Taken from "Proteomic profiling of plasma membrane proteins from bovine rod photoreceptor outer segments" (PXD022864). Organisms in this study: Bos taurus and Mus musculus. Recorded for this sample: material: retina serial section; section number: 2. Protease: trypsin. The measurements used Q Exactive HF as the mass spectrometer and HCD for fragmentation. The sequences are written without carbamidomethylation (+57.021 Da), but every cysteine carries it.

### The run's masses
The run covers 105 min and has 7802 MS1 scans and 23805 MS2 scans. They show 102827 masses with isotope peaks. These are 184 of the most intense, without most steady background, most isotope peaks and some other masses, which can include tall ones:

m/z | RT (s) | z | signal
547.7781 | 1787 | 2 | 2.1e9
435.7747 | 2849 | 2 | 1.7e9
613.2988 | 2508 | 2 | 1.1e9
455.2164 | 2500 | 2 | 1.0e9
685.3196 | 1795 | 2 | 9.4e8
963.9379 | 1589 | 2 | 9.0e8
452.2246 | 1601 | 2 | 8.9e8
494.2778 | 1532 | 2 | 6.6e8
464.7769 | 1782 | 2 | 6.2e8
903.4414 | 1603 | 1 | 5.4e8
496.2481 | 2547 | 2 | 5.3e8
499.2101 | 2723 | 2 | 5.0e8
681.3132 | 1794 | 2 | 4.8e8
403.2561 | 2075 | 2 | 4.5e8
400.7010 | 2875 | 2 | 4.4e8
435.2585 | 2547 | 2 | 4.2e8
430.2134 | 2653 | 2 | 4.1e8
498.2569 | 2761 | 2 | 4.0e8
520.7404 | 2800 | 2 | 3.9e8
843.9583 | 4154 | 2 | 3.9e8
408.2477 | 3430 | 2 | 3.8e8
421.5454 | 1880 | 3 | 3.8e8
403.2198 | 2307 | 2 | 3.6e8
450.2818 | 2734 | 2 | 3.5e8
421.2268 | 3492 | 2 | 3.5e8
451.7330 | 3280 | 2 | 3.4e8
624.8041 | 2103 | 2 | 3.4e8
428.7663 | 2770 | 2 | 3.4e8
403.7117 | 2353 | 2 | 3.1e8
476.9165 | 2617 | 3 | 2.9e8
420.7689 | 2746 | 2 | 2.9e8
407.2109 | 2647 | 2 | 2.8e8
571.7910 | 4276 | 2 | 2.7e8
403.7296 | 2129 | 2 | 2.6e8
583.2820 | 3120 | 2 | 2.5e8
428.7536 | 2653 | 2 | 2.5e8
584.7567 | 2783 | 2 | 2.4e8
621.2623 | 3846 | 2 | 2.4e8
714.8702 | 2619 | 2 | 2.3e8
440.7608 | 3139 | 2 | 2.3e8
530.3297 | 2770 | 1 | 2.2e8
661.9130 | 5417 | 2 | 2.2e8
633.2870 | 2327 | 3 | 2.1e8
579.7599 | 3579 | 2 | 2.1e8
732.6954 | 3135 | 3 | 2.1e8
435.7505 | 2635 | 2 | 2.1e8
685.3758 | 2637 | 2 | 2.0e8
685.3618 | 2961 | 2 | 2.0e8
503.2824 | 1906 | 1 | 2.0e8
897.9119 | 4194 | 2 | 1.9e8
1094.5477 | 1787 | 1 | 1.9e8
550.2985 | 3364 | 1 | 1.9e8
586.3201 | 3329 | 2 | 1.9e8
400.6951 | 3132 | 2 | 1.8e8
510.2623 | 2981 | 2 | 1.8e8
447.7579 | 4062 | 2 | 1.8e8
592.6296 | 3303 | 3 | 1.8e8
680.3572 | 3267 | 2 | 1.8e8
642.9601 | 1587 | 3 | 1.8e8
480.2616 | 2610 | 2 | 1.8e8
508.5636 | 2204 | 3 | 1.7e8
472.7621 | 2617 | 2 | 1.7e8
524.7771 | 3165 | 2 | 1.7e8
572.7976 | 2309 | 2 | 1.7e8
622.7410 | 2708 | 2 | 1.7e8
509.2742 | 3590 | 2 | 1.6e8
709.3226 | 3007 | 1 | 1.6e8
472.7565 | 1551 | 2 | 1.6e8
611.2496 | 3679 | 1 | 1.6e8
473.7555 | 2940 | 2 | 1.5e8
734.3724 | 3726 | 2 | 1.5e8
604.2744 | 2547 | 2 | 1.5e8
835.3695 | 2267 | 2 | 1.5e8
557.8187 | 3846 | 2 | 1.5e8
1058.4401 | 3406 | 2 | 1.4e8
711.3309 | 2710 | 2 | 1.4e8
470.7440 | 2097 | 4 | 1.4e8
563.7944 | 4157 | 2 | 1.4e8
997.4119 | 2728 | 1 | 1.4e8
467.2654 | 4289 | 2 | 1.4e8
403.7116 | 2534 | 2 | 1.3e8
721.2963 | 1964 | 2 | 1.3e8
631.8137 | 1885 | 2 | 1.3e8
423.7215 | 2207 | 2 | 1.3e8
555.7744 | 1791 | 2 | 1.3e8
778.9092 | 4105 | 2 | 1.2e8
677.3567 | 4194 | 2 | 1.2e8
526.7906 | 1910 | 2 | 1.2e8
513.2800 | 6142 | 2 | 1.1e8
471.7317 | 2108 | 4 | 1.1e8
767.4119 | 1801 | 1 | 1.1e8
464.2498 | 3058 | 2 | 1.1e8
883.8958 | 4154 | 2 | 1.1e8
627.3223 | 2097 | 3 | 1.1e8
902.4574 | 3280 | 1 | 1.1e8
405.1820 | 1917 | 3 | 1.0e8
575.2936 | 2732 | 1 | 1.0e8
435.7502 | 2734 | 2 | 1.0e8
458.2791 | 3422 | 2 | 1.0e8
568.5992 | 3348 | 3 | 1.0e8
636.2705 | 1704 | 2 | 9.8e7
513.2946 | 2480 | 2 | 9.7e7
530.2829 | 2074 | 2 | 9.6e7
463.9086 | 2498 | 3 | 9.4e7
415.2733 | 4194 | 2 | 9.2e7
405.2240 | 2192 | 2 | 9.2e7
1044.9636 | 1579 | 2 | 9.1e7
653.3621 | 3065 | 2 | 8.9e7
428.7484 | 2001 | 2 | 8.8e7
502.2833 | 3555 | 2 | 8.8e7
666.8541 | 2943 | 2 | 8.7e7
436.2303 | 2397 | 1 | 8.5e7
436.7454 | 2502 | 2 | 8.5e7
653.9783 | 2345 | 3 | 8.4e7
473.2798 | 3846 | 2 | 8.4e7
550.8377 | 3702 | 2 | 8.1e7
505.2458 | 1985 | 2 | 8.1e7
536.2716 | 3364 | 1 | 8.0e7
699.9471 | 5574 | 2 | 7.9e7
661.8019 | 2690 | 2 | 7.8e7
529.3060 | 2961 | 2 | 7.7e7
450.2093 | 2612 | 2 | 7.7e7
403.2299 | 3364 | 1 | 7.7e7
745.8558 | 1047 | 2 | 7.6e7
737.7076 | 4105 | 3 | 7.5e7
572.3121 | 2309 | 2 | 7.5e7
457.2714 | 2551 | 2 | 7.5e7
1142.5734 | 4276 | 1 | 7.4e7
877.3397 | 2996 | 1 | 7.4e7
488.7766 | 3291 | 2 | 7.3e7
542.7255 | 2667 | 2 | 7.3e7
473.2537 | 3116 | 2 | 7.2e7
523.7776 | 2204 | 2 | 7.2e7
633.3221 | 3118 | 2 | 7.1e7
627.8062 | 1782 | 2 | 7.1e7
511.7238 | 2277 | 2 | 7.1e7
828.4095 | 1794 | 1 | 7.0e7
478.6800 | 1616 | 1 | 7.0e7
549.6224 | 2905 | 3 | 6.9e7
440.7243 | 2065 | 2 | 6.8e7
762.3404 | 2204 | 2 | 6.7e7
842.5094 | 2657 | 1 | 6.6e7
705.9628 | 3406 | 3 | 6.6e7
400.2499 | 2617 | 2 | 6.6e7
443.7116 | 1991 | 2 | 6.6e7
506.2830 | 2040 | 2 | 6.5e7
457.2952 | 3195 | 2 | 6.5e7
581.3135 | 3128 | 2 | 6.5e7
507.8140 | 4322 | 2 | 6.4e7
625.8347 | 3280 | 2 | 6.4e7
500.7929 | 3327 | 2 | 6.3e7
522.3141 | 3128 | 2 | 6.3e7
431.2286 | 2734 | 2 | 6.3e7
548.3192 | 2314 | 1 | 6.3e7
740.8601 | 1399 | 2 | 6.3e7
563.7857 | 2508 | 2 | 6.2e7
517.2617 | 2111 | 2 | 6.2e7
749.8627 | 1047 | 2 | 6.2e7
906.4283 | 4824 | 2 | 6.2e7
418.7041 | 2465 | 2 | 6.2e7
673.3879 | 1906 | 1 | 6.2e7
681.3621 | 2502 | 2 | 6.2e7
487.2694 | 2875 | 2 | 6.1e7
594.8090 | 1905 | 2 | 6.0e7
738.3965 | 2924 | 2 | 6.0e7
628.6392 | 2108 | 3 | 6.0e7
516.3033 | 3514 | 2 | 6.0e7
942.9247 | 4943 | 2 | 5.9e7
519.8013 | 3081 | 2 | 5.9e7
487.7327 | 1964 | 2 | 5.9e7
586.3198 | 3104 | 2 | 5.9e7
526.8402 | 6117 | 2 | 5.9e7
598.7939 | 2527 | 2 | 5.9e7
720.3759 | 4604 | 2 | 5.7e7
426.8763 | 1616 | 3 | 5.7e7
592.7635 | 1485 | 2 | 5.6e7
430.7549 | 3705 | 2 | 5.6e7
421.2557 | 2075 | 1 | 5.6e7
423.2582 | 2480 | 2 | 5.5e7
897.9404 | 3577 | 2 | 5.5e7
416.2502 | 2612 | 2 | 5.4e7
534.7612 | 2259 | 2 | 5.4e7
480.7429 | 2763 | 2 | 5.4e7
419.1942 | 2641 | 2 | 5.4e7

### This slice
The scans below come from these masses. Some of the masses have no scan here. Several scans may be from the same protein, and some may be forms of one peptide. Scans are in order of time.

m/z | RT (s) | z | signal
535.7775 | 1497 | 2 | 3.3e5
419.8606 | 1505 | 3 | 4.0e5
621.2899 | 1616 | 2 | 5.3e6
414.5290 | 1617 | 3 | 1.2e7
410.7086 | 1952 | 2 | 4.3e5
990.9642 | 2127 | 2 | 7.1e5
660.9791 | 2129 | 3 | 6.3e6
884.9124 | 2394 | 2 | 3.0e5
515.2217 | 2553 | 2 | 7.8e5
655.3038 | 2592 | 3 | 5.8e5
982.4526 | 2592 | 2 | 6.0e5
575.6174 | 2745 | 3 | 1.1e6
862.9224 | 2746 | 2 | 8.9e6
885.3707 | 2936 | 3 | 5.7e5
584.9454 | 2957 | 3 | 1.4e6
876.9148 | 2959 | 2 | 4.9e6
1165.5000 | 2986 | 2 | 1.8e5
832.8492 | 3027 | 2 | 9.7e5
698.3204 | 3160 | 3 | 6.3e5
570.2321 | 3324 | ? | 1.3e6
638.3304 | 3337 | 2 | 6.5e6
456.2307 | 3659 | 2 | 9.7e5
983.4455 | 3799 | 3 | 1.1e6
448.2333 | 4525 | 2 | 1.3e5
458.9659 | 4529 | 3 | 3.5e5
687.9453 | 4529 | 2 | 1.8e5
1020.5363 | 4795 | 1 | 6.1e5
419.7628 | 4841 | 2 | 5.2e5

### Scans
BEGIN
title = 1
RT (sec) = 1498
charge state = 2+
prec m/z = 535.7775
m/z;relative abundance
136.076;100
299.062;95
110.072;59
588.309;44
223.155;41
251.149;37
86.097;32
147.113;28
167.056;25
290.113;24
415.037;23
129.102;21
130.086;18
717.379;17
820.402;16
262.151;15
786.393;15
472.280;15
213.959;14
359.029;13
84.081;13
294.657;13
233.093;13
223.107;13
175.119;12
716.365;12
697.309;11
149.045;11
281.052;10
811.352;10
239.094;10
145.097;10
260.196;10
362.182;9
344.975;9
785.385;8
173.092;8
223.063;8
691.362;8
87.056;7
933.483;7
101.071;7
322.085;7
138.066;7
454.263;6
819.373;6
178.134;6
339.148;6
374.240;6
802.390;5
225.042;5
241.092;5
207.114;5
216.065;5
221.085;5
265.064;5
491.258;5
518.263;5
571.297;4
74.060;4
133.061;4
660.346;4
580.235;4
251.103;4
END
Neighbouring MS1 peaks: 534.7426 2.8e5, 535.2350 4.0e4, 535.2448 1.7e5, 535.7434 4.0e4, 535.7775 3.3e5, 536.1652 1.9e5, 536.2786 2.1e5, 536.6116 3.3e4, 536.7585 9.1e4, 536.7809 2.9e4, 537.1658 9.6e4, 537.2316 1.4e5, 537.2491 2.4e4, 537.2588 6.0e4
Match: HLETTDNIK
Match probability: 0.99
Annotation: 147.113 = y1+, 260.196 = y2+, 374.240 = y3+, 691.362 = y6+, 820.402 = y7+, 933.483 = y8+, 251.149 = b2+, 697.309 = b6+, 811.352 = b7+, 129.102 = y1-H2O+, 130.086 = y1-NH3+, 802.390 = y7-H2O+, 362.182 = b3-H2O+, 223.155 = a2+, 74.060 = Imm-T, 84.081 = Imm-K-NH3, 86.097 = Imm-L/I, 87.056 = Imm-N, 110.072 = Imm-H

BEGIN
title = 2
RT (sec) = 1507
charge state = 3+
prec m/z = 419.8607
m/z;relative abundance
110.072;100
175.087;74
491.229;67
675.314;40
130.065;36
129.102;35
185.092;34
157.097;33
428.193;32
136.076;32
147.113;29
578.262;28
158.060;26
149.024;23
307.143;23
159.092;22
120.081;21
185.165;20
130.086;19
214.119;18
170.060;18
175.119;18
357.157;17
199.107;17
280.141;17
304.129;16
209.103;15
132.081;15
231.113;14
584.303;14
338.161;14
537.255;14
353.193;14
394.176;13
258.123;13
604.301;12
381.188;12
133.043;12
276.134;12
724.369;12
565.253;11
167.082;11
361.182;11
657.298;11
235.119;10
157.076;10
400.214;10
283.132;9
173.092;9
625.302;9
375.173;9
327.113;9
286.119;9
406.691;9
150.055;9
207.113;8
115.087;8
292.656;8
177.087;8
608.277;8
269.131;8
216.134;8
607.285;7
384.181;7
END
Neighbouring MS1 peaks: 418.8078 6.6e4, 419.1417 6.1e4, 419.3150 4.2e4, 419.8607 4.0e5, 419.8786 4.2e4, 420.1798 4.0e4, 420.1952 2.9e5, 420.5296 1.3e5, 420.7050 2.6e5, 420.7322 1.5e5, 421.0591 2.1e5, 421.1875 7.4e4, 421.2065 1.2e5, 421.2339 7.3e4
Match: W(+15.99)TAAHPSPSCK
Match probability: 0.65
Annotation: 147.113 = y1+, 307.143 = y2+, 394.176 = y3+, 491.229 = y4+, 578.262 = y5+, 675.314 = y6+, 338.161 = y6++, 406.691 = y7++, 304.129 = b2+, 384.181 = b7++, 129.102 = y1-H2O+, 130.086 = y1-NH3+, 657.298 = y6-H2O+, 286.119 = b2-H2O+, 357.157 = b3-H2O+, 428.193 = b4-H2O+, 565.253 = b5-H2O+, 283.132 = b5-H2O++, 175.087 = a1+, 276.134 = a2+, 157.097 = int(PS-CO), 167.082 = int(PS-H2O), 173.092 = int(TA), 185.092 = int(PS), 209.103 = int(AH), 235.119 = int(HP), 280.141 = int(AAH), 381.188 = int(TAAH), 110.072 = Imm-H, 133.043 = Imm-C(cam), 159.092 = Imm-W

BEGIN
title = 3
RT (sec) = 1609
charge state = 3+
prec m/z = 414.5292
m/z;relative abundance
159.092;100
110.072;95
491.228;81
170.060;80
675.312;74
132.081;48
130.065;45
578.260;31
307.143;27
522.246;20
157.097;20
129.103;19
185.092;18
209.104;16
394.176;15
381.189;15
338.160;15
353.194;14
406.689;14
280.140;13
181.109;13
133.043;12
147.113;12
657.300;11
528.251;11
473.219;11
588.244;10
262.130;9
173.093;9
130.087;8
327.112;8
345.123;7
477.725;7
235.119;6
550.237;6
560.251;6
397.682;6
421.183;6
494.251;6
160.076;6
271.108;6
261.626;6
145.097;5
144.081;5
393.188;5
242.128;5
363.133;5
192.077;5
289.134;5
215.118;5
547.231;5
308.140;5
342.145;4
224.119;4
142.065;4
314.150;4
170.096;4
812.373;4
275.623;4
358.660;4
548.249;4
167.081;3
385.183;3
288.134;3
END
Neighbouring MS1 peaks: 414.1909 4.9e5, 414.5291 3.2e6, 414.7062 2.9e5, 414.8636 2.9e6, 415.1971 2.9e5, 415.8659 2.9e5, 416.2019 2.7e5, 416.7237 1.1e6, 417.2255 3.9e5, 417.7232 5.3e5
Match: WTAAHPSPSCK
Match probability: 0.99
Annotation: 147.113 = y1+, 307.143 = y2+, 394.176 = y3+, 491.228 = y4+, 578.260 = y5+, 675.312 = y6+, 338.160 = y6++, 812.373 = y7+, 406.689 = y7++, 477.725 = y9++, 528.251 = y10++, 288.134 = b2+, 129.103 = y1-H2O+, 130.087 = y1-NH3+, 289.134 = y2-H2O+, 473.219 = y4-H2O+, 560.251 = y5-H2O+, 657.300 = y6-H2O+, 397.682 = y7-H2O++, 145.097 = int(TA-CO), 157.097 = int(PS-CO), 167.081 = int(PS-H2O), 173.093 = int(TA), 181.109 = int(AH-CO), 185.092 = int(PS), 209.104 = int(AH), 235.119 = int(HP), 280.140 = int(AAH), 327.112 = int(PSC-H2O), 345.123 = int(PSC), 381.189 = int(TAAH), 393.188 = int(AHPS), 110.072 = Imm-H, 133.043 = Imm-C(cam), 159.092 = Imm-W

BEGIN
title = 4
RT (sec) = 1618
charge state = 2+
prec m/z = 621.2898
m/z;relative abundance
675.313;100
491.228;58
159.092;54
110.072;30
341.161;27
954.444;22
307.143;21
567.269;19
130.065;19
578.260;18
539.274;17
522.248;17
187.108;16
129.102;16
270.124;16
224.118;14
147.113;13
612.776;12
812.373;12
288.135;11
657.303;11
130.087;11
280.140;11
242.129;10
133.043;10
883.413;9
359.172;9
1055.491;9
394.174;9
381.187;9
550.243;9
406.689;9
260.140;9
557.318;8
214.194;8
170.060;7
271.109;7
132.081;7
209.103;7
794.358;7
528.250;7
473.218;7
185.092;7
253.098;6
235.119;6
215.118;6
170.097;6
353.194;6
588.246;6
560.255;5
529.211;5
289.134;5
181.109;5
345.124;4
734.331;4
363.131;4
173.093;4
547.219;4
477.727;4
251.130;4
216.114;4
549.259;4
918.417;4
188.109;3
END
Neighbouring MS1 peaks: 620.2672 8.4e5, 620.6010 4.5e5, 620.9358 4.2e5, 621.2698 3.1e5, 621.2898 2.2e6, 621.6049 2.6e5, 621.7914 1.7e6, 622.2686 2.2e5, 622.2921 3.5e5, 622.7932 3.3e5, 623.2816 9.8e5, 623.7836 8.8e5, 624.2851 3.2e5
The same neutral mass as scan 3, at another charge and at about the same time. Shared peaks include that scan's y3+, y4+, y5+, y6+, y7+, y7++, y9++ and y10++.
Match: WTAAHPSPSCK
Match probability: 0.99
Annotation: 147.113 = y1+, 307.143 = y2+, 394.174 = y3+, 491.228 = y4+, 578.260 = y5+, 675.313 = y6+, 812.373 = y7+, 406.689 = y7++, 883.413 = y8+, 954.444 = y9+, 477.727 = y9++, 1055.491 = y10+, 528.250 = y10++, 288.135 = b2+, 359.172 = b3+, 567.269 = b5+, 129.102 = y1-H2O+, 130.087 = y1-NH3+, 289.134 = y2-H2O+, 473.218 = y4-H2O+, 560.255 = y5-H2O+, 657.303 = y6-H2O+, 794.358 = y7-H2O+, 270.124 = b2-H2O+, 341.161 = b3-H2O+, 549.259 = b5-H2O+, 260.140 = a2+, 539.274 = a5+, 612.776 = precursor-NH3++, 173.093 = int(TA), 181.109 = int(AH-CO), 185.092 = int(PS), 209.103 = int(AH), 235.119 = int(HP), 280.140 = int(AAH), 345.124 = int(PSC), 381.187 = int(TAAH), 529.211 = int(PSPSC), 110.072 = Imm-H, 133.043 = Imm-C(cam), 159.092 = Imm-W

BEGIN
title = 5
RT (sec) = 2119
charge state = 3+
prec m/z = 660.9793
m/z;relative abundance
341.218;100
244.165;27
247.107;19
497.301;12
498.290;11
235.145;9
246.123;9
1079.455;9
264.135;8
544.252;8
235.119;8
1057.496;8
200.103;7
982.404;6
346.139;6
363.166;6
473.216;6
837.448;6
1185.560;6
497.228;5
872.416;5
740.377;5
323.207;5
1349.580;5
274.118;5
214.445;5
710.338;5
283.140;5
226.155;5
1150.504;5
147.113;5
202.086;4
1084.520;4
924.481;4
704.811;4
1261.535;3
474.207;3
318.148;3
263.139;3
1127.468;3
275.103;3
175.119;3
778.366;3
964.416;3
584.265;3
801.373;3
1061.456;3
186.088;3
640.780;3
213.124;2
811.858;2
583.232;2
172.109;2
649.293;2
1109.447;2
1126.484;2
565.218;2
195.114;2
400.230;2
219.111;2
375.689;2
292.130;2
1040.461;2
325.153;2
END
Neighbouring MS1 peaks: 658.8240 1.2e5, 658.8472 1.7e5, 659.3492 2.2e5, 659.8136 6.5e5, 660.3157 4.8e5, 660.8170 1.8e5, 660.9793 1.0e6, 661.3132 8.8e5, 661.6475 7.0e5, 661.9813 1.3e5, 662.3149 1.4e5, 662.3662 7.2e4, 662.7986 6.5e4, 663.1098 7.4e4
Match: QYAQAPHTCSPGQVDPPK
Match probability: 0.99
Annotation: 147.113 = y1+, 244.165 = y2+, 341.218 = y3+, 837.448 = y8+, 924.481 = y9+, 1084.520 = y10+, 1185.560 = y11+, 710.338 = y13++, 292.130 = b2+, 363.166 = b3+, 226.155 = y2-H2O+, 323.207 = y3-H2O+, 801.373 = y15-NH3++, 274.118 = b2-H2O+, 275.103 = b2-NH3+, 346.139 = b3-NH3+, 473.216 = b4-H2O+, 544.252 = b5-H2O+, 778.366 = b7-H2O+, 1126.484 = b10-H2O+, 1127.468 = b10-NH3+, 640.780 = b12-H2O++, 704.811 = b13-H2O++, 811.858 = b15-H2O++, 264.135 = a2+, 172.109 = int(AQ-CO), 186.088 = int(GQ), 195.114 = int(PP), 200.103 = int(AQ), 235.119 = int(PH), 283.140 = int(PGQ), 583.232 = int(PHTCS)

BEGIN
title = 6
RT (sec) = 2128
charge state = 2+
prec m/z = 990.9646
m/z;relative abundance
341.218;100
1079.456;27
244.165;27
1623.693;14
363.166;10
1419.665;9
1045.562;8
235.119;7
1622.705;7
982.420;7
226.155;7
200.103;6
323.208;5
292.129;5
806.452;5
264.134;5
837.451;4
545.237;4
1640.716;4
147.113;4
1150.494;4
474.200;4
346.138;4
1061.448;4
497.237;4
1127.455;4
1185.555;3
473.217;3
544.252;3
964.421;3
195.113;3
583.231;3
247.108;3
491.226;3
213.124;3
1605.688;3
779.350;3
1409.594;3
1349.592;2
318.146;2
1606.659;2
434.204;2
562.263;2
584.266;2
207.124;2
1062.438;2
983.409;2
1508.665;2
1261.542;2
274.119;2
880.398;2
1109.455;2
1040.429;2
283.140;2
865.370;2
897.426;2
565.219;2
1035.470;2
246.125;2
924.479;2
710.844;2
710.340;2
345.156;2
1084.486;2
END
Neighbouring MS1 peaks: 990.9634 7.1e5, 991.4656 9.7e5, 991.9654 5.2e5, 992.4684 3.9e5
The same neutral mass as scan 5, at another charge and at about the same time. The peaks in common include scan 5's b3+, y1+, y2+, y3+, y8+, y9+, y11+ and y13++.
Match: QYAQAPHTCSPGQVDPPK
Match probability: 0.99
Annotation: 147.113 = y1+, 244.165 = y2+, 341.218 = y3+, 837.451 = y8+, 924.479 = y9+, 1185.555 = y11+, 1419.665 = y13+, 710.340 = y13++, 292.129 = b2+, 363.166 = b3+, 491.226 = b4+, 562.263 = b5+, 897.426 = b8+, 1640.716 = b15+, 226.155 = y2-H2O+, 323.208 = y3-H2O+, 274.119 = b2-H2O+, 345.156 = b3-H2O+, 346.138 = b3-NH3+, 473.217 = b4-H2O+, 474.200 = b4-NH3+, 544.252 = b5-H2O+, 545.237 = b5-NH3+, 779.350 = b7-NH3+, 880.398 = b8-NH3+, 1040.429 = b9-NH3+, 1127.455 = b10-NH3+, 1409.594 = b13-NH3+, 1508.665 = b14-NH3+, 1622.705 = b15-H2O+, 1623.693 = b15-NH3+, 264.134 = a2+, 195.113 = int(PP), 200.103 = int(AQ), 207.124 = int(PH-CO), 235.119 = int(PH), 283.140 = int(PGQ), 434.204 = int(YAQA), 497.237 = int(PGQVD), 583.231 = int(PHTCS), 710.844 = y13++ isotope

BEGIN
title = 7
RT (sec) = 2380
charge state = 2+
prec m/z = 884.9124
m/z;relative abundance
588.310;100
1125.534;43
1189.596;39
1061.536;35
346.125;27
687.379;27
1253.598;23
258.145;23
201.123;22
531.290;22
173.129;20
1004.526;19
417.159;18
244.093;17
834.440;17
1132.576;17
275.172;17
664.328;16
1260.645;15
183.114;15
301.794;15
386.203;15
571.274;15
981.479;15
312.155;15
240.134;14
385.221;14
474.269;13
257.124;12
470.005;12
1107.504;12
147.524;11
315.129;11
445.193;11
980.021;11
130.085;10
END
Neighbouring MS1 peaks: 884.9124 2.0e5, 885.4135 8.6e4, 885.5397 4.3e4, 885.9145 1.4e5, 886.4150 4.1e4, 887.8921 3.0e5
Match: VTEDAGAGSM(+15.99)FVGGAQQK
Match probability: 0.99
Annotation: 275.172 = y2+, 474.269 = y4+, 531.290 = y5+, 588.310 = y6+, 687.379 = y7+, 834.440 = y8+, 981.479 = y9+, 1125.534 = y11+, 1253.598 = y13+, 201.123 = b2+, 445.193 = b4+, 130.085 = y1-NH3+, 258.145 = y2-NH3+, 385.221 = y3-H2O+, 386.203 = y3-NH3+, 1061.536 = y11-CH4SO+, 1132.576 = y12-CH4SO+, 1189.596 = y13-CH4SO+, 183.114 = b2-H2O+, 312.155 = b3-H2O+, 173.129 = a2+, 244.093 = int(DAG), 257.124 = int(QQ), 315.129 = int(DAGA), 346.125 = int(TED), 417.159 = int(TEDA)

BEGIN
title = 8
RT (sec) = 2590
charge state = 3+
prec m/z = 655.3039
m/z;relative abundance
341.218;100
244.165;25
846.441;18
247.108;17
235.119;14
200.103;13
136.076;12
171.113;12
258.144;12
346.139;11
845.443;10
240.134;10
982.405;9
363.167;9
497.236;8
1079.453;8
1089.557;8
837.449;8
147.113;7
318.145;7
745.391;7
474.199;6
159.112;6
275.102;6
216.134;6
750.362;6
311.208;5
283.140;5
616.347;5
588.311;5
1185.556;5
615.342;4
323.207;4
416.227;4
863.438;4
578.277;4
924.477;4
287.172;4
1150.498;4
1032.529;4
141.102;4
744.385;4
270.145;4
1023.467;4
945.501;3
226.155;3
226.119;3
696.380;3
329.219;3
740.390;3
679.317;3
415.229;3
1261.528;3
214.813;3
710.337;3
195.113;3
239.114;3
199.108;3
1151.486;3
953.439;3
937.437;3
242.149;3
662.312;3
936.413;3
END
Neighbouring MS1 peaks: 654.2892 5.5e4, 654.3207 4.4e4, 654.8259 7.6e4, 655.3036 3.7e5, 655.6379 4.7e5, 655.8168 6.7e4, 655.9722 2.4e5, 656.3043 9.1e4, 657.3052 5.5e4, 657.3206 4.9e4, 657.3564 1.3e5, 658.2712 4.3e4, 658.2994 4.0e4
Against scan 6, the neutral mass is about 17.02 Da lighter. Recurring here: scan 6's y1+, y2+, y3+, y8+, y9+, y11+ and y13++. Moved by the same mass: that scan's b2+ to 275.102, b3+ to 346.139, b4+ to 474.199.
Match: (-17.03)-QYAQAPHTCSPGQVDPPK
Match probability: 0.99
Annotation: 147.113 = y1+, 244.165 = y2+, 341.218 = y3+, 171.113 = y3++, 740.390 = y7+, 837.449 = y8+, 924.477 = y9+, 1185.556 = y11+, 710.337 = y13++, 275.102 = b2+, 346.139 = b3+, 474.199 = b4+, 226.155 = y2-H2O+, 323.207 = y3-H2O+, 247.108 = a2+, 318.145 = a3+, 195.113 = int(PP), 200.103 = int(AQ), 235.119 = int(PH), 239.114 = int(HT), 283.140 = int(PGQ), 363.167 = int(YAQ), 497.236 = int(PGQVD), 136.076 = Imm-Y

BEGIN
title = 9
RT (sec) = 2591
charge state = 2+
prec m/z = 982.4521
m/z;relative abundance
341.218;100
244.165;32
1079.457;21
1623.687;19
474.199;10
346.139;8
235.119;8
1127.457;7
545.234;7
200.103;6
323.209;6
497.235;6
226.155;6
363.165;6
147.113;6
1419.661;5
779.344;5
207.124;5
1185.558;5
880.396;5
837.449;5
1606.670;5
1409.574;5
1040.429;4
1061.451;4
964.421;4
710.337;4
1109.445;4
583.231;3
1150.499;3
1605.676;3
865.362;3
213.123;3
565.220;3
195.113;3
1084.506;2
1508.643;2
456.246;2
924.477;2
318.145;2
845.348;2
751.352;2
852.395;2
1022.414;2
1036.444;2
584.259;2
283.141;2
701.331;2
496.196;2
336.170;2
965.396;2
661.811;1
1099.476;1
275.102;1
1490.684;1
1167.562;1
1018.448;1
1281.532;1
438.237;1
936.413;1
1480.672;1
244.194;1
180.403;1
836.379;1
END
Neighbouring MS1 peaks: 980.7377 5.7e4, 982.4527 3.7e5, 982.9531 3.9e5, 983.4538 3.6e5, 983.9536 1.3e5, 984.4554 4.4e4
Same neutral mass as scan 8, at another charge and at about the same time. Shared peaks include that scan's b4+, y1+, y2+, y3+, y8+, y9+, y11+ and y13++.
Match: (-17.03)-QYAQAPHTCSPGQVDPPK
Match probability: 0.99
Annotation: 147.113 = y1+, 244.165 = y2+, 341.218 = y3+, 456.246 = y4+, 837.449 = y8+, 924.477 = y9+, 1084.506 = y10+, 1185.558 = y11+, 661.811 = y12++, 1419.661 = y13+, 710.337 = y13++, 275.102 = b2+, 346.139 = b3+, 474.199 = b4+, 545.234 = b5+, 779.344 = b7+, 880.396 = b8+, 1040.429 = b9+, 1127.457 = b10+, 1281.532 = b12+, 1409.574 = b13+, 1508.643 = b14+, 1623.687 = b15+, 226.155 = y2-H2O+, 323.209 = y3-H2O+, 438.237 = y4-H2O+, 1167.562 = y11-H2O+, 701.331 = y13-H2O++, 1022.414 = b9-H2O+, 1109.445 = b10-H2O+, 1605.676 = b15-H2O+, 1606.670 = b15-NH3+, 318.145 = a3+, 751.352 = a7+, 852.395 = a8+, 1480.672 = a14+, 195.113 = int(PP), 200.103 = int(AQ), 207.124 = int(PH-CO), 235.119 = int(PH), 283.141 = int(PGQ), 363.165 = int(YAQ), 496.196 = int(PHTC), 497.235 = int(PGQVD), 583.231 = int(PHTCS)

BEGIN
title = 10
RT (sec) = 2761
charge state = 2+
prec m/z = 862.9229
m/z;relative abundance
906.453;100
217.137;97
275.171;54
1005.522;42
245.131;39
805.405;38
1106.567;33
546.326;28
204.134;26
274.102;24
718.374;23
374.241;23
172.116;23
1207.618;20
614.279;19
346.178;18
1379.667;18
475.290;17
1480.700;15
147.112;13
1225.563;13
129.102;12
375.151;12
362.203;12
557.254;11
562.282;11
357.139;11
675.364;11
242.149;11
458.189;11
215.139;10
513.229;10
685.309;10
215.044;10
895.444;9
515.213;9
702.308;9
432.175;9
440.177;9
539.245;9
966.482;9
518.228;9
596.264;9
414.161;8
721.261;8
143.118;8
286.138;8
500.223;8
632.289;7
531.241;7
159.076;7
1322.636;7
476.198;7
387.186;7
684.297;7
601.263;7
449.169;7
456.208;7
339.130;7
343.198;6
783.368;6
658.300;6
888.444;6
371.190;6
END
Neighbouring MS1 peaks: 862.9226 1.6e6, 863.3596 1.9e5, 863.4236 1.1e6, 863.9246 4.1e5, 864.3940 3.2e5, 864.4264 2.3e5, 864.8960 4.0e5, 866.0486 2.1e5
Match: MLTGDTTVTSGDATVAGK
Match probability: 0.99
Annotation: 147.112 = y1+, 204.134 = y2+, 275.171 = y3+, 374.241 = y4+, 475.290 = y5+, 546.326 = y6+, 718.374 = y8+, 805.405 = y9+, 906.453 = y10+, 1005.522 = y11+, 1106.567 = y12+, 1207.618 = y13+, 1322.636 = y14+, 1379.667 = y15+, 1480.700 = y16+, 245.131 = b2+, 346.178 = b3+, 518.228 = b5+, 129.102 = y1-H2O+, 888.444 = y10-H2O+, 500.223 = b5-H2O+, 601.263 = b6-H2O+, 702.308 = b7-H2O+, 217.137 = a2+, 159.076 = int(TG), 215.139 = int(LT), 274.102 = int(TGD), 343.198 = int(ATVA), 375.151 = int(TGDT), 387.186 = int(LTGD)

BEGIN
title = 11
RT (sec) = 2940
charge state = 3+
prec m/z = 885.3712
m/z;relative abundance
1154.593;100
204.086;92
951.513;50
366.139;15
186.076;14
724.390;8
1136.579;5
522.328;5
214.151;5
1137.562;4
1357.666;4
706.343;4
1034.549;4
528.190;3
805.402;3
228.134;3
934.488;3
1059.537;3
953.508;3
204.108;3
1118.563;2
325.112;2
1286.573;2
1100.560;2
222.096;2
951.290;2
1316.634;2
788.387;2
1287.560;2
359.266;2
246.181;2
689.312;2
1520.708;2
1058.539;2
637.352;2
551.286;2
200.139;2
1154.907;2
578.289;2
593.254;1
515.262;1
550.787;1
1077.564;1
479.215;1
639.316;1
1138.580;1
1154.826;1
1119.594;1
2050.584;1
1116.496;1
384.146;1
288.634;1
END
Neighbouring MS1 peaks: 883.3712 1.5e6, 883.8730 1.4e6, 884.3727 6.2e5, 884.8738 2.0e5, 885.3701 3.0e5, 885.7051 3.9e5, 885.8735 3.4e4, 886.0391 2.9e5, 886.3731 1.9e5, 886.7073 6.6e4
Match: N(+1702.58)ISDYLVK
Match probability: 0.90
Annotation: 246.181 = y2+, 359.266 = y3+, 522.328 = y4+, 637.352 = y5+, 724.390 = y6+, 228.134 = b2+, 593.254 = b5+, 706.343 = b6+, 805.402 = b7+, 689.312 = b6-NH3+, 788.387 = b7-NH3+, 200.139 = a2+, 186.076 = oxonium HexNAc-H2O, 204.086 = oxonium HexNAc, 366.139 = oxonium HexHexNAc, 528.190 = oxonium Hex2HexNAc, 951.513 = Y0+, 1154.593 = Y1+, 1357.666 = Y2+, 479.215 = int(ISDY)

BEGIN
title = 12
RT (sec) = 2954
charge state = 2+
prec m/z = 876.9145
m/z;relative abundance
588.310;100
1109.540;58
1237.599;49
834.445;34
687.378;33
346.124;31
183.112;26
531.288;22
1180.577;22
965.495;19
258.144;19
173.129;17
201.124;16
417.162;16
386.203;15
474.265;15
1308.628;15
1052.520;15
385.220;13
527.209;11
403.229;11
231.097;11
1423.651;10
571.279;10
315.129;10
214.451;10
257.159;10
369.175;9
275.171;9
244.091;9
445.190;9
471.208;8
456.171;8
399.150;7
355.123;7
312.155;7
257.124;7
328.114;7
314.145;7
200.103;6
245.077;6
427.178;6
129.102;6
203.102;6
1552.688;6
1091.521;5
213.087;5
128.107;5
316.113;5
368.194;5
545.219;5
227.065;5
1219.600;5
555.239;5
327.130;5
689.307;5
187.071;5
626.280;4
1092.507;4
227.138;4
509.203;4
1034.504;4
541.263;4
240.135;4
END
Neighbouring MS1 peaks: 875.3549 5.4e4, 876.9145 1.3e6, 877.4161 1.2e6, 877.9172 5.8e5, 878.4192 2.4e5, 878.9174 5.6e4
Relative to scan 7, the neutral mass is about 16.00 Da lighter. Recurring here: that scan's b2+, b4+, y2+, y4+, y5+, y6+, y7+ and y8+. Shifted by that mass: scan 7's y9+ to 965.495, y11+ to 1109.540, y13+ to 1237.599.
Match: VTEDAGAGSMFVGGAQQK
Match probability: 0.99
Annotation: 275.171 = y2+, 403.229 = y3+, 474.265 = y4+, 531.288 = y5+, 588.310 = y6+, 687.378 = y7+, 834.445 = y8+, 965.495 = y9+, 1052.520 = y10+, 1109.540 = y11+, 1180.577 = y12+, 1237.599 = y13+, 1308.628 = y14+, 1423.651 = y15+, 201.124 = b2+, 445.190 = b4+, 129.102 = y1-H2O+, 257.159 = y2-H2O+, 258.144 = y2-NH3+, 385.220 = y3-H2O+, 386.203 = y3-NH3+, 571.279 = y6-NH3+, 1034.504 = y10-H2O+, 1091.521 = y11-H2O+, 1092.507 = y11-NH3+, 183.112 = b2-H2O+, 312.155 = b3-H2O+, 427.178 = b4-H2O+, 555.239 = b6-H2O+, 626.280 = b7-H2O+, 173.129 = a2+, 187.071 = int(DA), 200.103 = int(AQ), 203.102 = int(TE-CO), 213.087 = int(TE-H2O), 227.065 = int(ED-H2O), 231.097 = int(TE), 244.091 = int(DAG), 245.077 = int(ED), 257.124 = int(QQ), 314.145 = int(GGAQ), 315.129 = int(DAGA), 316.113 = int(EDA), 328.114 = int(TED-H2O), 346.124 = int(TED), 417.162 = int(TEDA)

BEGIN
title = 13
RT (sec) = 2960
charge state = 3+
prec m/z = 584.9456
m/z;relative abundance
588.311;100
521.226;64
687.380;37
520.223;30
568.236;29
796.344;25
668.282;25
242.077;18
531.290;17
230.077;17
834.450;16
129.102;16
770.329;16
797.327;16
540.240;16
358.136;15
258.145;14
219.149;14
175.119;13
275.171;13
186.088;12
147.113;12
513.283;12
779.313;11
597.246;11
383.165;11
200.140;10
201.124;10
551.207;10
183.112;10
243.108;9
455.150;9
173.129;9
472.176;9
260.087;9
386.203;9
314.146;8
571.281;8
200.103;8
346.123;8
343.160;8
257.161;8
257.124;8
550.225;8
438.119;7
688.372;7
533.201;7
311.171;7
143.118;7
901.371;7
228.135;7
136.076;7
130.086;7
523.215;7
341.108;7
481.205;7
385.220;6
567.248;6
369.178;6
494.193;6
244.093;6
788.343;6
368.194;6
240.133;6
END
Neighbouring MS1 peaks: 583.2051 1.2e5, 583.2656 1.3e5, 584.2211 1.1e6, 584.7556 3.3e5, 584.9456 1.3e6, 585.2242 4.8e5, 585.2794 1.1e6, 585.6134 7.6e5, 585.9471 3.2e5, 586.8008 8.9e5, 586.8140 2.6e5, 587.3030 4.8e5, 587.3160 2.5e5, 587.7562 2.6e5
The same neutral mass as scan 12, at another charge and at about the same time. Shared peaks include scan 12's b2+, y2+, y5+, y6+, y7+ and y8+.
Match: VTEDAGAGSMFVGGAQQK
Match probability: 0.90
Annotation: 147.113 = y1+, 275.171 = y2+, 531.290 = y5+, 588.311 = y6+, 687.380 = y7+, 834.450 = y8+, 201.124 = b2+, 788.343 = b9+, 129.102 = y1-H2O+, 130.086 = y1-NH3+, 257.161 = y2-H2O+, 258.145 = y2-NH3+, 385.220 = y3-H2O+, 386.203 = y3-NH3+, 571.281 = y6-NH3+, 183.112 = b2-H2O+, 770.329 = b9-H2O+, 901.371 = b10-H2O+, 173.129 = a2+, 186.088 = int(GAG), 200.103 = int(AGA), 244.093 = int(DAG), 257.124 = int(GAQ), 314.146 = int(GGAQ), 346.123 = int(TED)

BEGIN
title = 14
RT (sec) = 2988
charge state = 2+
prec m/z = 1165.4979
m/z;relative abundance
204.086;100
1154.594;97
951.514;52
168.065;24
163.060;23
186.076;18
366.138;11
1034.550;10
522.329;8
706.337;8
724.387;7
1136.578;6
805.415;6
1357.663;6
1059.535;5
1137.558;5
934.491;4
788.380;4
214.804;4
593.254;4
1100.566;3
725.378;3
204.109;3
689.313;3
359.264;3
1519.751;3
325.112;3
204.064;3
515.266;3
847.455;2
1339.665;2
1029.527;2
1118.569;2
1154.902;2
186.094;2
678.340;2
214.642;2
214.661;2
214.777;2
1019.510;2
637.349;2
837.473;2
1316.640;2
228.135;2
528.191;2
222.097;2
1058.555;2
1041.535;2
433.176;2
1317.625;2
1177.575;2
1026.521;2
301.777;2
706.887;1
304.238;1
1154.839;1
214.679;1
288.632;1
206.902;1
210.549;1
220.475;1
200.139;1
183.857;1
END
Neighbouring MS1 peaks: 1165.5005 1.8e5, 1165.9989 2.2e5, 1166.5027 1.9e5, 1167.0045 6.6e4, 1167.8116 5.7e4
Match: N(+1378.48)ISDYLVK
Match probability: 0.90
Annotation: 359.264 = y3+, 522.329 = y4+, 637.349 = y5+, 724.387 = y6+, 837.473 = y7+, 228.135 = b2+, 593.254 = b5+, 706.337 = b6+, 805.415 = b7+, 689.313 = b6-NH3+, 788.380 = b7-NH3+, 200.139 = a2+, 168.065 = oxonium HexNAc-2H2O, 186.076 = oxonium HexNAc-H2O, 204.086 = oxonium HexNAc, 366.138 = oxonium HexHexNAc, 528.191 = oxonium Hex2HexNAc, 951.514 = Y0+, 1154.594 = Y1+, 1357.663 = Y2+, 1519.751 = Y3+

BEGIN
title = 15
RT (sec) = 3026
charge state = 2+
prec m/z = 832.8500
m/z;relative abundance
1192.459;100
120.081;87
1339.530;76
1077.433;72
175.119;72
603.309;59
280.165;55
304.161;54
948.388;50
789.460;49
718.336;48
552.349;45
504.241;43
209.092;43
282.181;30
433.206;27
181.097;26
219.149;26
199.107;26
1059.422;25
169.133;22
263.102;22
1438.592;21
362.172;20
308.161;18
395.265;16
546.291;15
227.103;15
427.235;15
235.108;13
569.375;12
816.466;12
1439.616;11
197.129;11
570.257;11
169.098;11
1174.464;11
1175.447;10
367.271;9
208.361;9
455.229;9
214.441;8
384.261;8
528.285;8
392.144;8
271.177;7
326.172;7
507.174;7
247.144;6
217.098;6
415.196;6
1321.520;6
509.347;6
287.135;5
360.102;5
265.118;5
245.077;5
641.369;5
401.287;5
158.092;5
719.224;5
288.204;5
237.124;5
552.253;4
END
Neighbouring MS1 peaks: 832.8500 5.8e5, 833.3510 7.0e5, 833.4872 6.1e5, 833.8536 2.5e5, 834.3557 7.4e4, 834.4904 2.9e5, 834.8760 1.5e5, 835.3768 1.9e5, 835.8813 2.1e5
Match: EPVFDEDDDVAEER
Match probability: 0.99
Annotation: 175.119 = y1+, 304.161 = y2+, 433.206 = y3+, 504.241 = y4+, 603.309 = y5+, 718.336 = y6+, 948.388 = y8+, 1077.433 = y9+, 1192.459 = y10+, 1339.530 = y11+, 1438.592 = y12+, 227.103 = b2+, 326.172 = b3+, 158.092 = y1-NH3+, 287.135 = y2-NH3+, 415.196 = y3-H2O+, 1059.422 = y9-H2O+, 1321.520 = y11-H2O+, 209.092 = b2-H2O+, 308.161 = b3-H2O+, 455.229 = b4-H2O+, 570.257 = b5-H2O+, 199.107 = a2+, 169.133 = int(PV-CO), 197.129 = int(PV), 219.149 = int(VF-CO), 235.108 = int(FD-CO), 245.077 = int(DE), 247.144 = int(VF), 263.102 = int(FD), 360.102 = int(DED), 362.172 = int(VFD), 392.144 = int(FDE), 507.174 = int(FDED), 120.081 = Imm-F

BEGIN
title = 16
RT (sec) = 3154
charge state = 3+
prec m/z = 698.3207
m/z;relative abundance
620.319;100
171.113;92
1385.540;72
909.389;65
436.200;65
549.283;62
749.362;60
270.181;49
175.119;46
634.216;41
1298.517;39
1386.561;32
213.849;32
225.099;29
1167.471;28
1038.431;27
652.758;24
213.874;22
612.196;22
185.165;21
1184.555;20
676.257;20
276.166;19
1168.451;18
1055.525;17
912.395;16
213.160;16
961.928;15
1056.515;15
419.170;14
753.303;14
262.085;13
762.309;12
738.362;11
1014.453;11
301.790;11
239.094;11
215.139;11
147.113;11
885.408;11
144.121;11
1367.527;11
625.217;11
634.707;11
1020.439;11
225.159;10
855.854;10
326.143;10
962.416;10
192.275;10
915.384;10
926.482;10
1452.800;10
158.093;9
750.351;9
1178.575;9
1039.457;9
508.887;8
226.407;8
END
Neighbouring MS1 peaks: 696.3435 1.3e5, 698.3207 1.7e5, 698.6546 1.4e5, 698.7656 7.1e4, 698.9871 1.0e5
Match: AVVLTSHSMEECEALCTR
Match probability: 0.99
Annotation: 175.119 = y1+, 276.166 = y2+, 436.200 = y3+, 549.283 = y4+, 620.319 = y5+, 749.362 = y6+, 909.389 = y7+, 1038.431 = y8+, 1167.471 = y9+, 1298.517 = y10+, 1385.540 = y11+, 855.854 = y14++, 912.395 = y15++, 961.928 = y16++, 171.113 = b2+, 270.181 = b3+, 926.482 = b9+, 1055.525 = b10+, 1184.555 = b11+, 158.093 = y1-NH3+, 419.170 = y3-NH3+, 1020.439 = y8-H2O+, 1367.527 = y11-H2O+, 753.303 = y12-NH3++, 185.165 = int(VL-CO), 213.160 = int(VL), 215.139 = int(LT), 225.099 = int(SH), 262.085 = int(CT)

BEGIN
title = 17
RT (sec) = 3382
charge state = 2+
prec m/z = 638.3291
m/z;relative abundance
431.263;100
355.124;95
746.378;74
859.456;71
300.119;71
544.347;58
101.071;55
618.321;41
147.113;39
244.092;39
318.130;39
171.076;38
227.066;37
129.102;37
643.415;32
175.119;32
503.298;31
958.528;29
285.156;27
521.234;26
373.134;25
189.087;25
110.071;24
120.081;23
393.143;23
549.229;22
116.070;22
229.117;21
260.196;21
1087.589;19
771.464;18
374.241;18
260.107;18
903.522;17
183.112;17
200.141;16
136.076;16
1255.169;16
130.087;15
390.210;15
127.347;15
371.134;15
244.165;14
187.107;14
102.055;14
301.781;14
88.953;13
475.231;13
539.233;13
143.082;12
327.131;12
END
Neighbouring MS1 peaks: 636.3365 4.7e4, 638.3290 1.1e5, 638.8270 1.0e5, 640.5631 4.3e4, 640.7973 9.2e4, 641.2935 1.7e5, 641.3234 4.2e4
Match: STEVLQDLTNR
Match probability: 0.99
Annotation: 175.119 = y1+, 390.210 = y3+, 503.298 = y4+, 618.321 = y5+, 746.378 = y6+, 859.456 = y7+, 958.528 = y8+, 189.087 = b2+, 318.130 = b3+, 171.076 = b2-H2O+, 300.119 = b3-H2O+, 101.071 = Imm-Q, 102.055 = Imm-E

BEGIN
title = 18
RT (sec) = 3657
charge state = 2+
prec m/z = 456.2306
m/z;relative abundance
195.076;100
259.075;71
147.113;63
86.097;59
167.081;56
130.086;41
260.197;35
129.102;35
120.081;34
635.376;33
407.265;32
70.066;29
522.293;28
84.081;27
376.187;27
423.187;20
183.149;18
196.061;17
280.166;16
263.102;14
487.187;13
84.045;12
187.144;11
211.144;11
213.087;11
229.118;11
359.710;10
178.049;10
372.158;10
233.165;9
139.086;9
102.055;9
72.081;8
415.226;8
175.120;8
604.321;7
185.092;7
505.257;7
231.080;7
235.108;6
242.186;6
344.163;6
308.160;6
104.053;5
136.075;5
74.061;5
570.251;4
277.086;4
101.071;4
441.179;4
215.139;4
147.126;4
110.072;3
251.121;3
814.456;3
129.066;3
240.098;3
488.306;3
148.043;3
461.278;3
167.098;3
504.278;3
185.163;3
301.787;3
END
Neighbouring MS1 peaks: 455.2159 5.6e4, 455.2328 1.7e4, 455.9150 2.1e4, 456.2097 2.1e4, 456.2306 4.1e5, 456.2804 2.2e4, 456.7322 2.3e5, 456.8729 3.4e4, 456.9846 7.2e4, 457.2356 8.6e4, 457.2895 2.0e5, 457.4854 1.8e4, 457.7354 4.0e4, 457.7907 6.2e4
Match: EM(+15.99)LDFLK
Match probability: 0.98
Annotation: 147.113 = y1+, 260.197 = y2+, 407.265 = y3+, 522.293 = y4+, 635.376 = y5+, 277.086 = b2+, 129.102 = y1-H2O+, 130.086 = y1-NH3+, 242.186 = y2-H2O+, 504.278 = y4-H2O+, 213.087 = b2-CH4SO+, 259.075 = b2-H2O+, 372.158 = b3-H2O+, 487.187 = b4-H2O+, 102.055 = a1+, 229.118 = int(LD), 235.108 = int(DF-CO), 263.102 = int(DF), 376.187 = int(LDF), 84.045 = Imm-E-H2O, 84.081 = Imm-K-NH3, 86.097 = Imm-L/I, 104.053 = Imm-M, 120.081 = Imm-F

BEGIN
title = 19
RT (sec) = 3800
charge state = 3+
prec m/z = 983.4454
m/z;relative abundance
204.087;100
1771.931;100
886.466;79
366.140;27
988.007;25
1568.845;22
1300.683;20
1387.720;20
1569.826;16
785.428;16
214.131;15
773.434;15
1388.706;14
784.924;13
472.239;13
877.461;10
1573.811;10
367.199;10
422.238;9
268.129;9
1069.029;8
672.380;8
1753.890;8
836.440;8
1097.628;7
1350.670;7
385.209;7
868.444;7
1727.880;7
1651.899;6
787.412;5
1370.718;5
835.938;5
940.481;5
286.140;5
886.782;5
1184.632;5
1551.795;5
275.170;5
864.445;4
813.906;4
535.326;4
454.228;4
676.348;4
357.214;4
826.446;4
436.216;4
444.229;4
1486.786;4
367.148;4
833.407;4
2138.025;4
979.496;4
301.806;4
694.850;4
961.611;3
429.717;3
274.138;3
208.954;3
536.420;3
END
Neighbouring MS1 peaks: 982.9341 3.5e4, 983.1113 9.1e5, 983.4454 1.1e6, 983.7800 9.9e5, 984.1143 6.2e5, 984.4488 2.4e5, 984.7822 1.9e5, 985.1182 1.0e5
Match: TPSVSPN(+1378.48)ITHLFQK with an M+1 precursor
Match probability: 0.90
Annotation: 275.170 = y2+, 422.238 = y3+, 535.326 = y4+, 672.380 = y5+, 773.434 = y6+, 1097.628 = y9+, 1184.632 = y10+, 1370.718 = y12+, 286.140 = b3+, 385.209 = b4+, 472.239 = b5+, 268.129 = b3-H2O+, 367.199 = b4-H2O+, 454.228 = b5-H2O+, 357.214 = a4+, 204.087 = oxonium HexNAc, 366.140 = oxonium HexHexNAc, 784.924 = Y0++, 886.466 = Y1++, 988.007 = Y2++, 1069.029 = Y3++, 1568.845 = Y0+, 1771.931 = Y1+, 274.138 = int(SVS), 785.428 = Y0++ isotope

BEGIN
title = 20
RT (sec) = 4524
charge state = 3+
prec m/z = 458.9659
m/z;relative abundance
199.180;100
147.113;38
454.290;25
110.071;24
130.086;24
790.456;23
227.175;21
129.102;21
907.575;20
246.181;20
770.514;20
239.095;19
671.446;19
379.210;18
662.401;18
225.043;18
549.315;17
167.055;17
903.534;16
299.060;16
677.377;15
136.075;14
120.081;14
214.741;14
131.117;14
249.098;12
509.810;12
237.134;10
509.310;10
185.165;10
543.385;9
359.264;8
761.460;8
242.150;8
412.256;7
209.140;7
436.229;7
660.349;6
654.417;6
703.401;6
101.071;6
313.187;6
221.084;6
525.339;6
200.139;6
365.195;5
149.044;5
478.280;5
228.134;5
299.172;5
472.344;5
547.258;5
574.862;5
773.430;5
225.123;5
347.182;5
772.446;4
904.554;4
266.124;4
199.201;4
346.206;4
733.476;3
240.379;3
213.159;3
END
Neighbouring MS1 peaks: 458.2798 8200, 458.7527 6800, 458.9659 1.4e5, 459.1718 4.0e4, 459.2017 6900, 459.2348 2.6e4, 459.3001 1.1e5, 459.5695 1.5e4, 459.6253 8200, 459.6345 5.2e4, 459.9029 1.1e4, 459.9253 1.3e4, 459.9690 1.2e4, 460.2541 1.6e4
Match: LILQHVQALLVK
Match probability: 0.99
Annotation: 147.113 = y1+, 246.181 = y2+, 359.264 = y3+, 543.385 = y5+, 671.446 = y6+, 770.514 = y7+, 907.575 = y8+, 454.290 = y8++, 574.862 = y10++, 227.175 = b2+, 903.534 = b8+, 129.102 = y1-H2O+, 130.086 = y1-NH3+, 654.417 = y6-NH3+, 509.810 = y9-NH3++, 199.180 = a2+, 185.165 = int(LV-CO), 200.139 = int(VQ-CO), 209.140 = int(HV-CO), 213.159 = int(LV), 228.134 = int(VQ), 237.134 = int(HV), 242.150 = int(LQ), 266.124 = int(QH), 299.172 = int(VQA), 313.187 = int(QAL), 365.195 = int(QHV), 379.210 = int(LQH), 412.256 = int(VQAL), 436.229 = int(HVQA), 478.280 = int(LQHV), 101.071 = Imm-Q, 110.071 = Imm-H

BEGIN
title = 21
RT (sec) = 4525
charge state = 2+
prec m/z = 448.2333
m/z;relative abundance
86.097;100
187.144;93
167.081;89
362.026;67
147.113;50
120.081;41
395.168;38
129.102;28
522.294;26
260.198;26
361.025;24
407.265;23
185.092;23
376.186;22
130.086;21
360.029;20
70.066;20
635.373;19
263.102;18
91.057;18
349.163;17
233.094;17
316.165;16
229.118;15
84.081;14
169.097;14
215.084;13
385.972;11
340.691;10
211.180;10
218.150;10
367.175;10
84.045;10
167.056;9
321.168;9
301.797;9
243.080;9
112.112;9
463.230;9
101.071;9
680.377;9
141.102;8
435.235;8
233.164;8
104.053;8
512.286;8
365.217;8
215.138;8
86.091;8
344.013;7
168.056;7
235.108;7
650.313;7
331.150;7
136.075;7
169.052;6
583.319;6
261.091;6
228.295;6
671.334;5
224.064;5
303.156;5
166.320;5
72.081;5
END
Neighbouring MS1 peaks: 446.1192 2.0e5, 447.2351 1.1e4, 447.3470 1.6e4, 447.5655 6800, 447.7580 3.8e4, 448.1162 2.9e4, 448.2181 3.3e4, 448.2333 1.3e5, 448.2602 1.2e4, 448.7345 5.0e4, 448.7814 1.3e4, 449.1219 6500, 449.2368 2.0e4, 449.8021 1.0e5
Relative to scan 18, this peptide measures about 15.99 Da lighter. Shared peaks include scan 18's y1+, y2+, y3+, y4+ and y5+. Moved by the same mass: scan 18's b2+ to 261.091.
Match: EMLDFLK
Match probability: 0.98
Annotation: 147.113 = y1+, 260.198 = y2+, 407.265 = y3+, 522.294 = y4+, 635.373 = y5+, 261.091 = b2+, 129.102 = y1-H2O+, 130.086 = y1-NH3+, 243.080 = b2-H2O+, 233.094 = a2+, 376.186 = int(LDF), 84.045 = Imm-E-H2O, 84.081 = Imm-K-NH3, 86.097 = Imm-L/I, 104.053 = Imm-M, 120.081 = Imm-F

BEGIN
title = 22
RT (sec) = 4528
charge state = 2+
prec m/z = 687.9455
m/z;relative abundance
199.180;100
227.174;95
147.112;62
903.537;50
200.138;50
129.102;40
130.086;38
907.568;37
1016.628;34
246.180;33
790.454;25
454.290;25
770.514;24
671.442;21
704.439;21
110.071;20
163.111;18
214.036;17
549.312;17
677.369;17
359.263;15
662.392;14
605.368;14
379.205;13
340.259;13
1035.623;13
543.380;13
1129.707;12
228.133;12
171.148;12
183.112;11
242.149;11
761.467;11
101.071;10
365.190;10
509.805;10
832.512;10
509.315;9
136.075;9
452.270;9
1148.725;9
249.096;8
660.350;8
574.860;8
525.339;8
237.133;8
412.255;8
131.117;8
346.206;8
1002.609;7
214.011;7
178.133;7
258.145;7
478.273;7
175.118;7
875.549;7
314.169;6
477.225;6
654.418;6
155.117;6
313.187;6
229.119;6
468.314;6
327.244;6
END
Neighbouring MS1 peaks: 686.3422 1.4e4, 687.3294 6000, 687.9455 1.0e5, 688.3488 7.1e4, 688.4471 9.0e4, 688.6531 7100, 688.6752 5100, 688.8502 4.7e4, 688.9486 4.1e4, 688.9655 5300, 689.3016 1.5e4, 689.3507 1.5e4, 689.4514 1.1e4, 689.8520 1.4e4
Same neutral mass as scan 20, in a different charge state and at about the same time. Shared peaks include scan 20's y2+, y3+, y5+, y6+, y7+, y8+, y8++ and y10++.
Match: LILQHVQALLVK
Match probability: 0.99
Annotation: 147.112 = y1+, 246.180 = y2+, 359.263 = y3+, 543.380 = y5+, 671.442 = y6+, 770.514 = y7+, 907.568 = y8+, 454.290 = y8++, 1035.623 = y9+, 1148.725 = y10+, 574.860 = y10++, 227.174 = b2+, 340.259 = b3+, 468.314 = b4+, 605.368 = b5+, 704.439 = b6+, 832.512 = b7+, 903.537 = b8+, 452.270 = b8++, 1016.628 = b9+, 1129.707 = b10+, 129.102 = y1-H2O+, 130.086 = y1-NH3+, 654.418 = y6-NH3+, 509.805 = y9-NH3++, 199.180 = a2+, 200.138 = int(VQ-CO), 228.133 = int(VQ), 237.133 = int(HV), 242.149 = int(LQ), 313.187 = int(QAL), 365.190 = int(QHV), 379.205 = int(LQH), 412.255 = int(VQAL), 478.273 = int(LQHV), 101.071 = Imm-Q, 110.071 = Imm-H

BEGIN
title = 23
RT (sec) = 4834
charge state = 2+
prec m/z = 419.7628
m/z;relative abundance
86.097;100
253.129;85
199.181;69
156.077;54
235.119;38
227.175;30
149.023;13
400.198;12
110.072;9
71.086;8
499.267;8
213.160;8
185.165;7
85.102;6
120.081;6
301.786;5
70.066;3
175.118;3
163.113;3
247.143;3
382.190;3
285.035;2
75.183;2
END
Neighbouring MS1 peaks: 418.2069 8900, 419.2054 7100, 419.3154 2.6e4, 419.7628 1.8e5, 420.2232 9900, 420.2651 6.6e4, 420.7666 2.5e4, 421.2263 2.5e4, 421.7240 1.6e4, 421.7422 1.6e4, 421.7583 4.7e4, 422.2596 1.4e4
Match: LLIVFPH
Match probability: 0.99
Annotation: 156.077 = y1+, 253.129 = y2+, 400.198 = y3+, 499.267 = y4+, 227.175 = b2+, 235.119 = y2-H2O+, 382.190 = y3-H2O+, 199.181 = a2+, 185.165 = int(IV-CO), 213.160 = int(IV), 247.143 = int(VF), 70.066 = Imm-P, 86.097 = Imm-L/I, 110.072 = Imm-H, 120.081 = Imm-F

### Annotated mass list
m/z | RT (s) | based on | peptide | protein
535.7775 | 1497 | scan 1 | HLETTDNIK | Abca4
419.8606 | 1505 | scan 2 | W(+15.99)TAAHPSPSCK (uncertain) | Abca4, if the peptide is right
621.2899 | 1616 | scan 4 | WTAAHPSPSCK | Abca4
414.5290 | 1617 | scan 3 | WTAAHPSPSCK | Abca4
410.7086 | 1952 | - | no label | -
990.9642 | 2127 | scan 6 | QYAQAPHTCSPGQVDPPK | Abca4
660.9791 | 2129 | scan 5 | QYAQAPHTCSPGQVDPPK | Abca4
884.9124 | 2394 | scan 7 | VTEDAGAGSM(+15.99)FVGGAQQK | Abca4
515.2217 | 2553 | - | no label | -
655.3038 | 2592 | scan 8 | (-17.03)-QYAQAPHTCSPGQVDPPK | Abca4
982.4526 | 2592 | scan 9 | (-17.03)-QYAQAPHTCSPGQVDPPK | Abca4
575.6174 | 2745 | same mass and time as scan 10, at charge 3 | MLTGDTTVTSGDATVAGK | Abca4
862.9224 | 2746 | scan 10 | MLTGDTTVTSGDATVAGK | Abca4
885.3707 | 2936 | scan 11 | N(+1702.58)ISDYLVK | Abca4 (or a close relative)
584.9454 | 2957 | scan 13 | VTEDAGAGSMFVGGAQQK | Abca4
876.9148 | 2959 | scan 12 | VTEDAGAGSMFVGGAQQK | Abca4
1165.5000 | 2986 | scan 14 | N(+1378.48)ISDYLVK | Abca4 (or a close relative)
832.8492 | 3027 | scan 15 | EPVFDEDDDVAEER | Abca4
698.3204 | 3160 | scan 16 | AVVLTSHSMEECEALCTR | Abca4
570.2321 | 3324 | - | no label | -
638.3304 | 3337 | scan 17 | STEVLQDLTNR | Abca4
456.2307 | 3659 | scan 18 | EM(+15.99)LDFLK | Abca4
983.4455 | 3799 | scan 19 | TPSVSPN(+1378.48)ITHLFQK with an M+1 precursor | Abca4
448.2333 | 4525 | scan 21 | EMLDFLK | Abca4
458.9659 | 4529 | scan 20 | LILQHVQALLVK | Abca4
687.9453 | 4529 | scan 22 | LILQHVQALLVK | Abca4
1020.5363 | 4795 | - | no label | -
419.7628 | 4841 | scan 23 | LLIVFPH | Abca4

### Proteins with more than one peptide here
- Scans 1, 3, 4, 5, 6, 7, 8, 9, 10, 11, 12, 13, 14, 15, 16, 17, 18, 19, 20, 21, 22 and 23: 13 peptides of Retinal-specific phospholipid-transporting ATPase ABCA4 (Abca4, O35600). These scans cover residues 1276-1293, 1312-1329, 1349-1360, 1462-1475, 1478-1488, 1517-1535, 1600-1615, 1831-1837, 1911-1924, 1983-2000 and 2121-2138 of its 2310 residues. 1 of the peptides could also come from a close relative. Scan 2 may belong here too.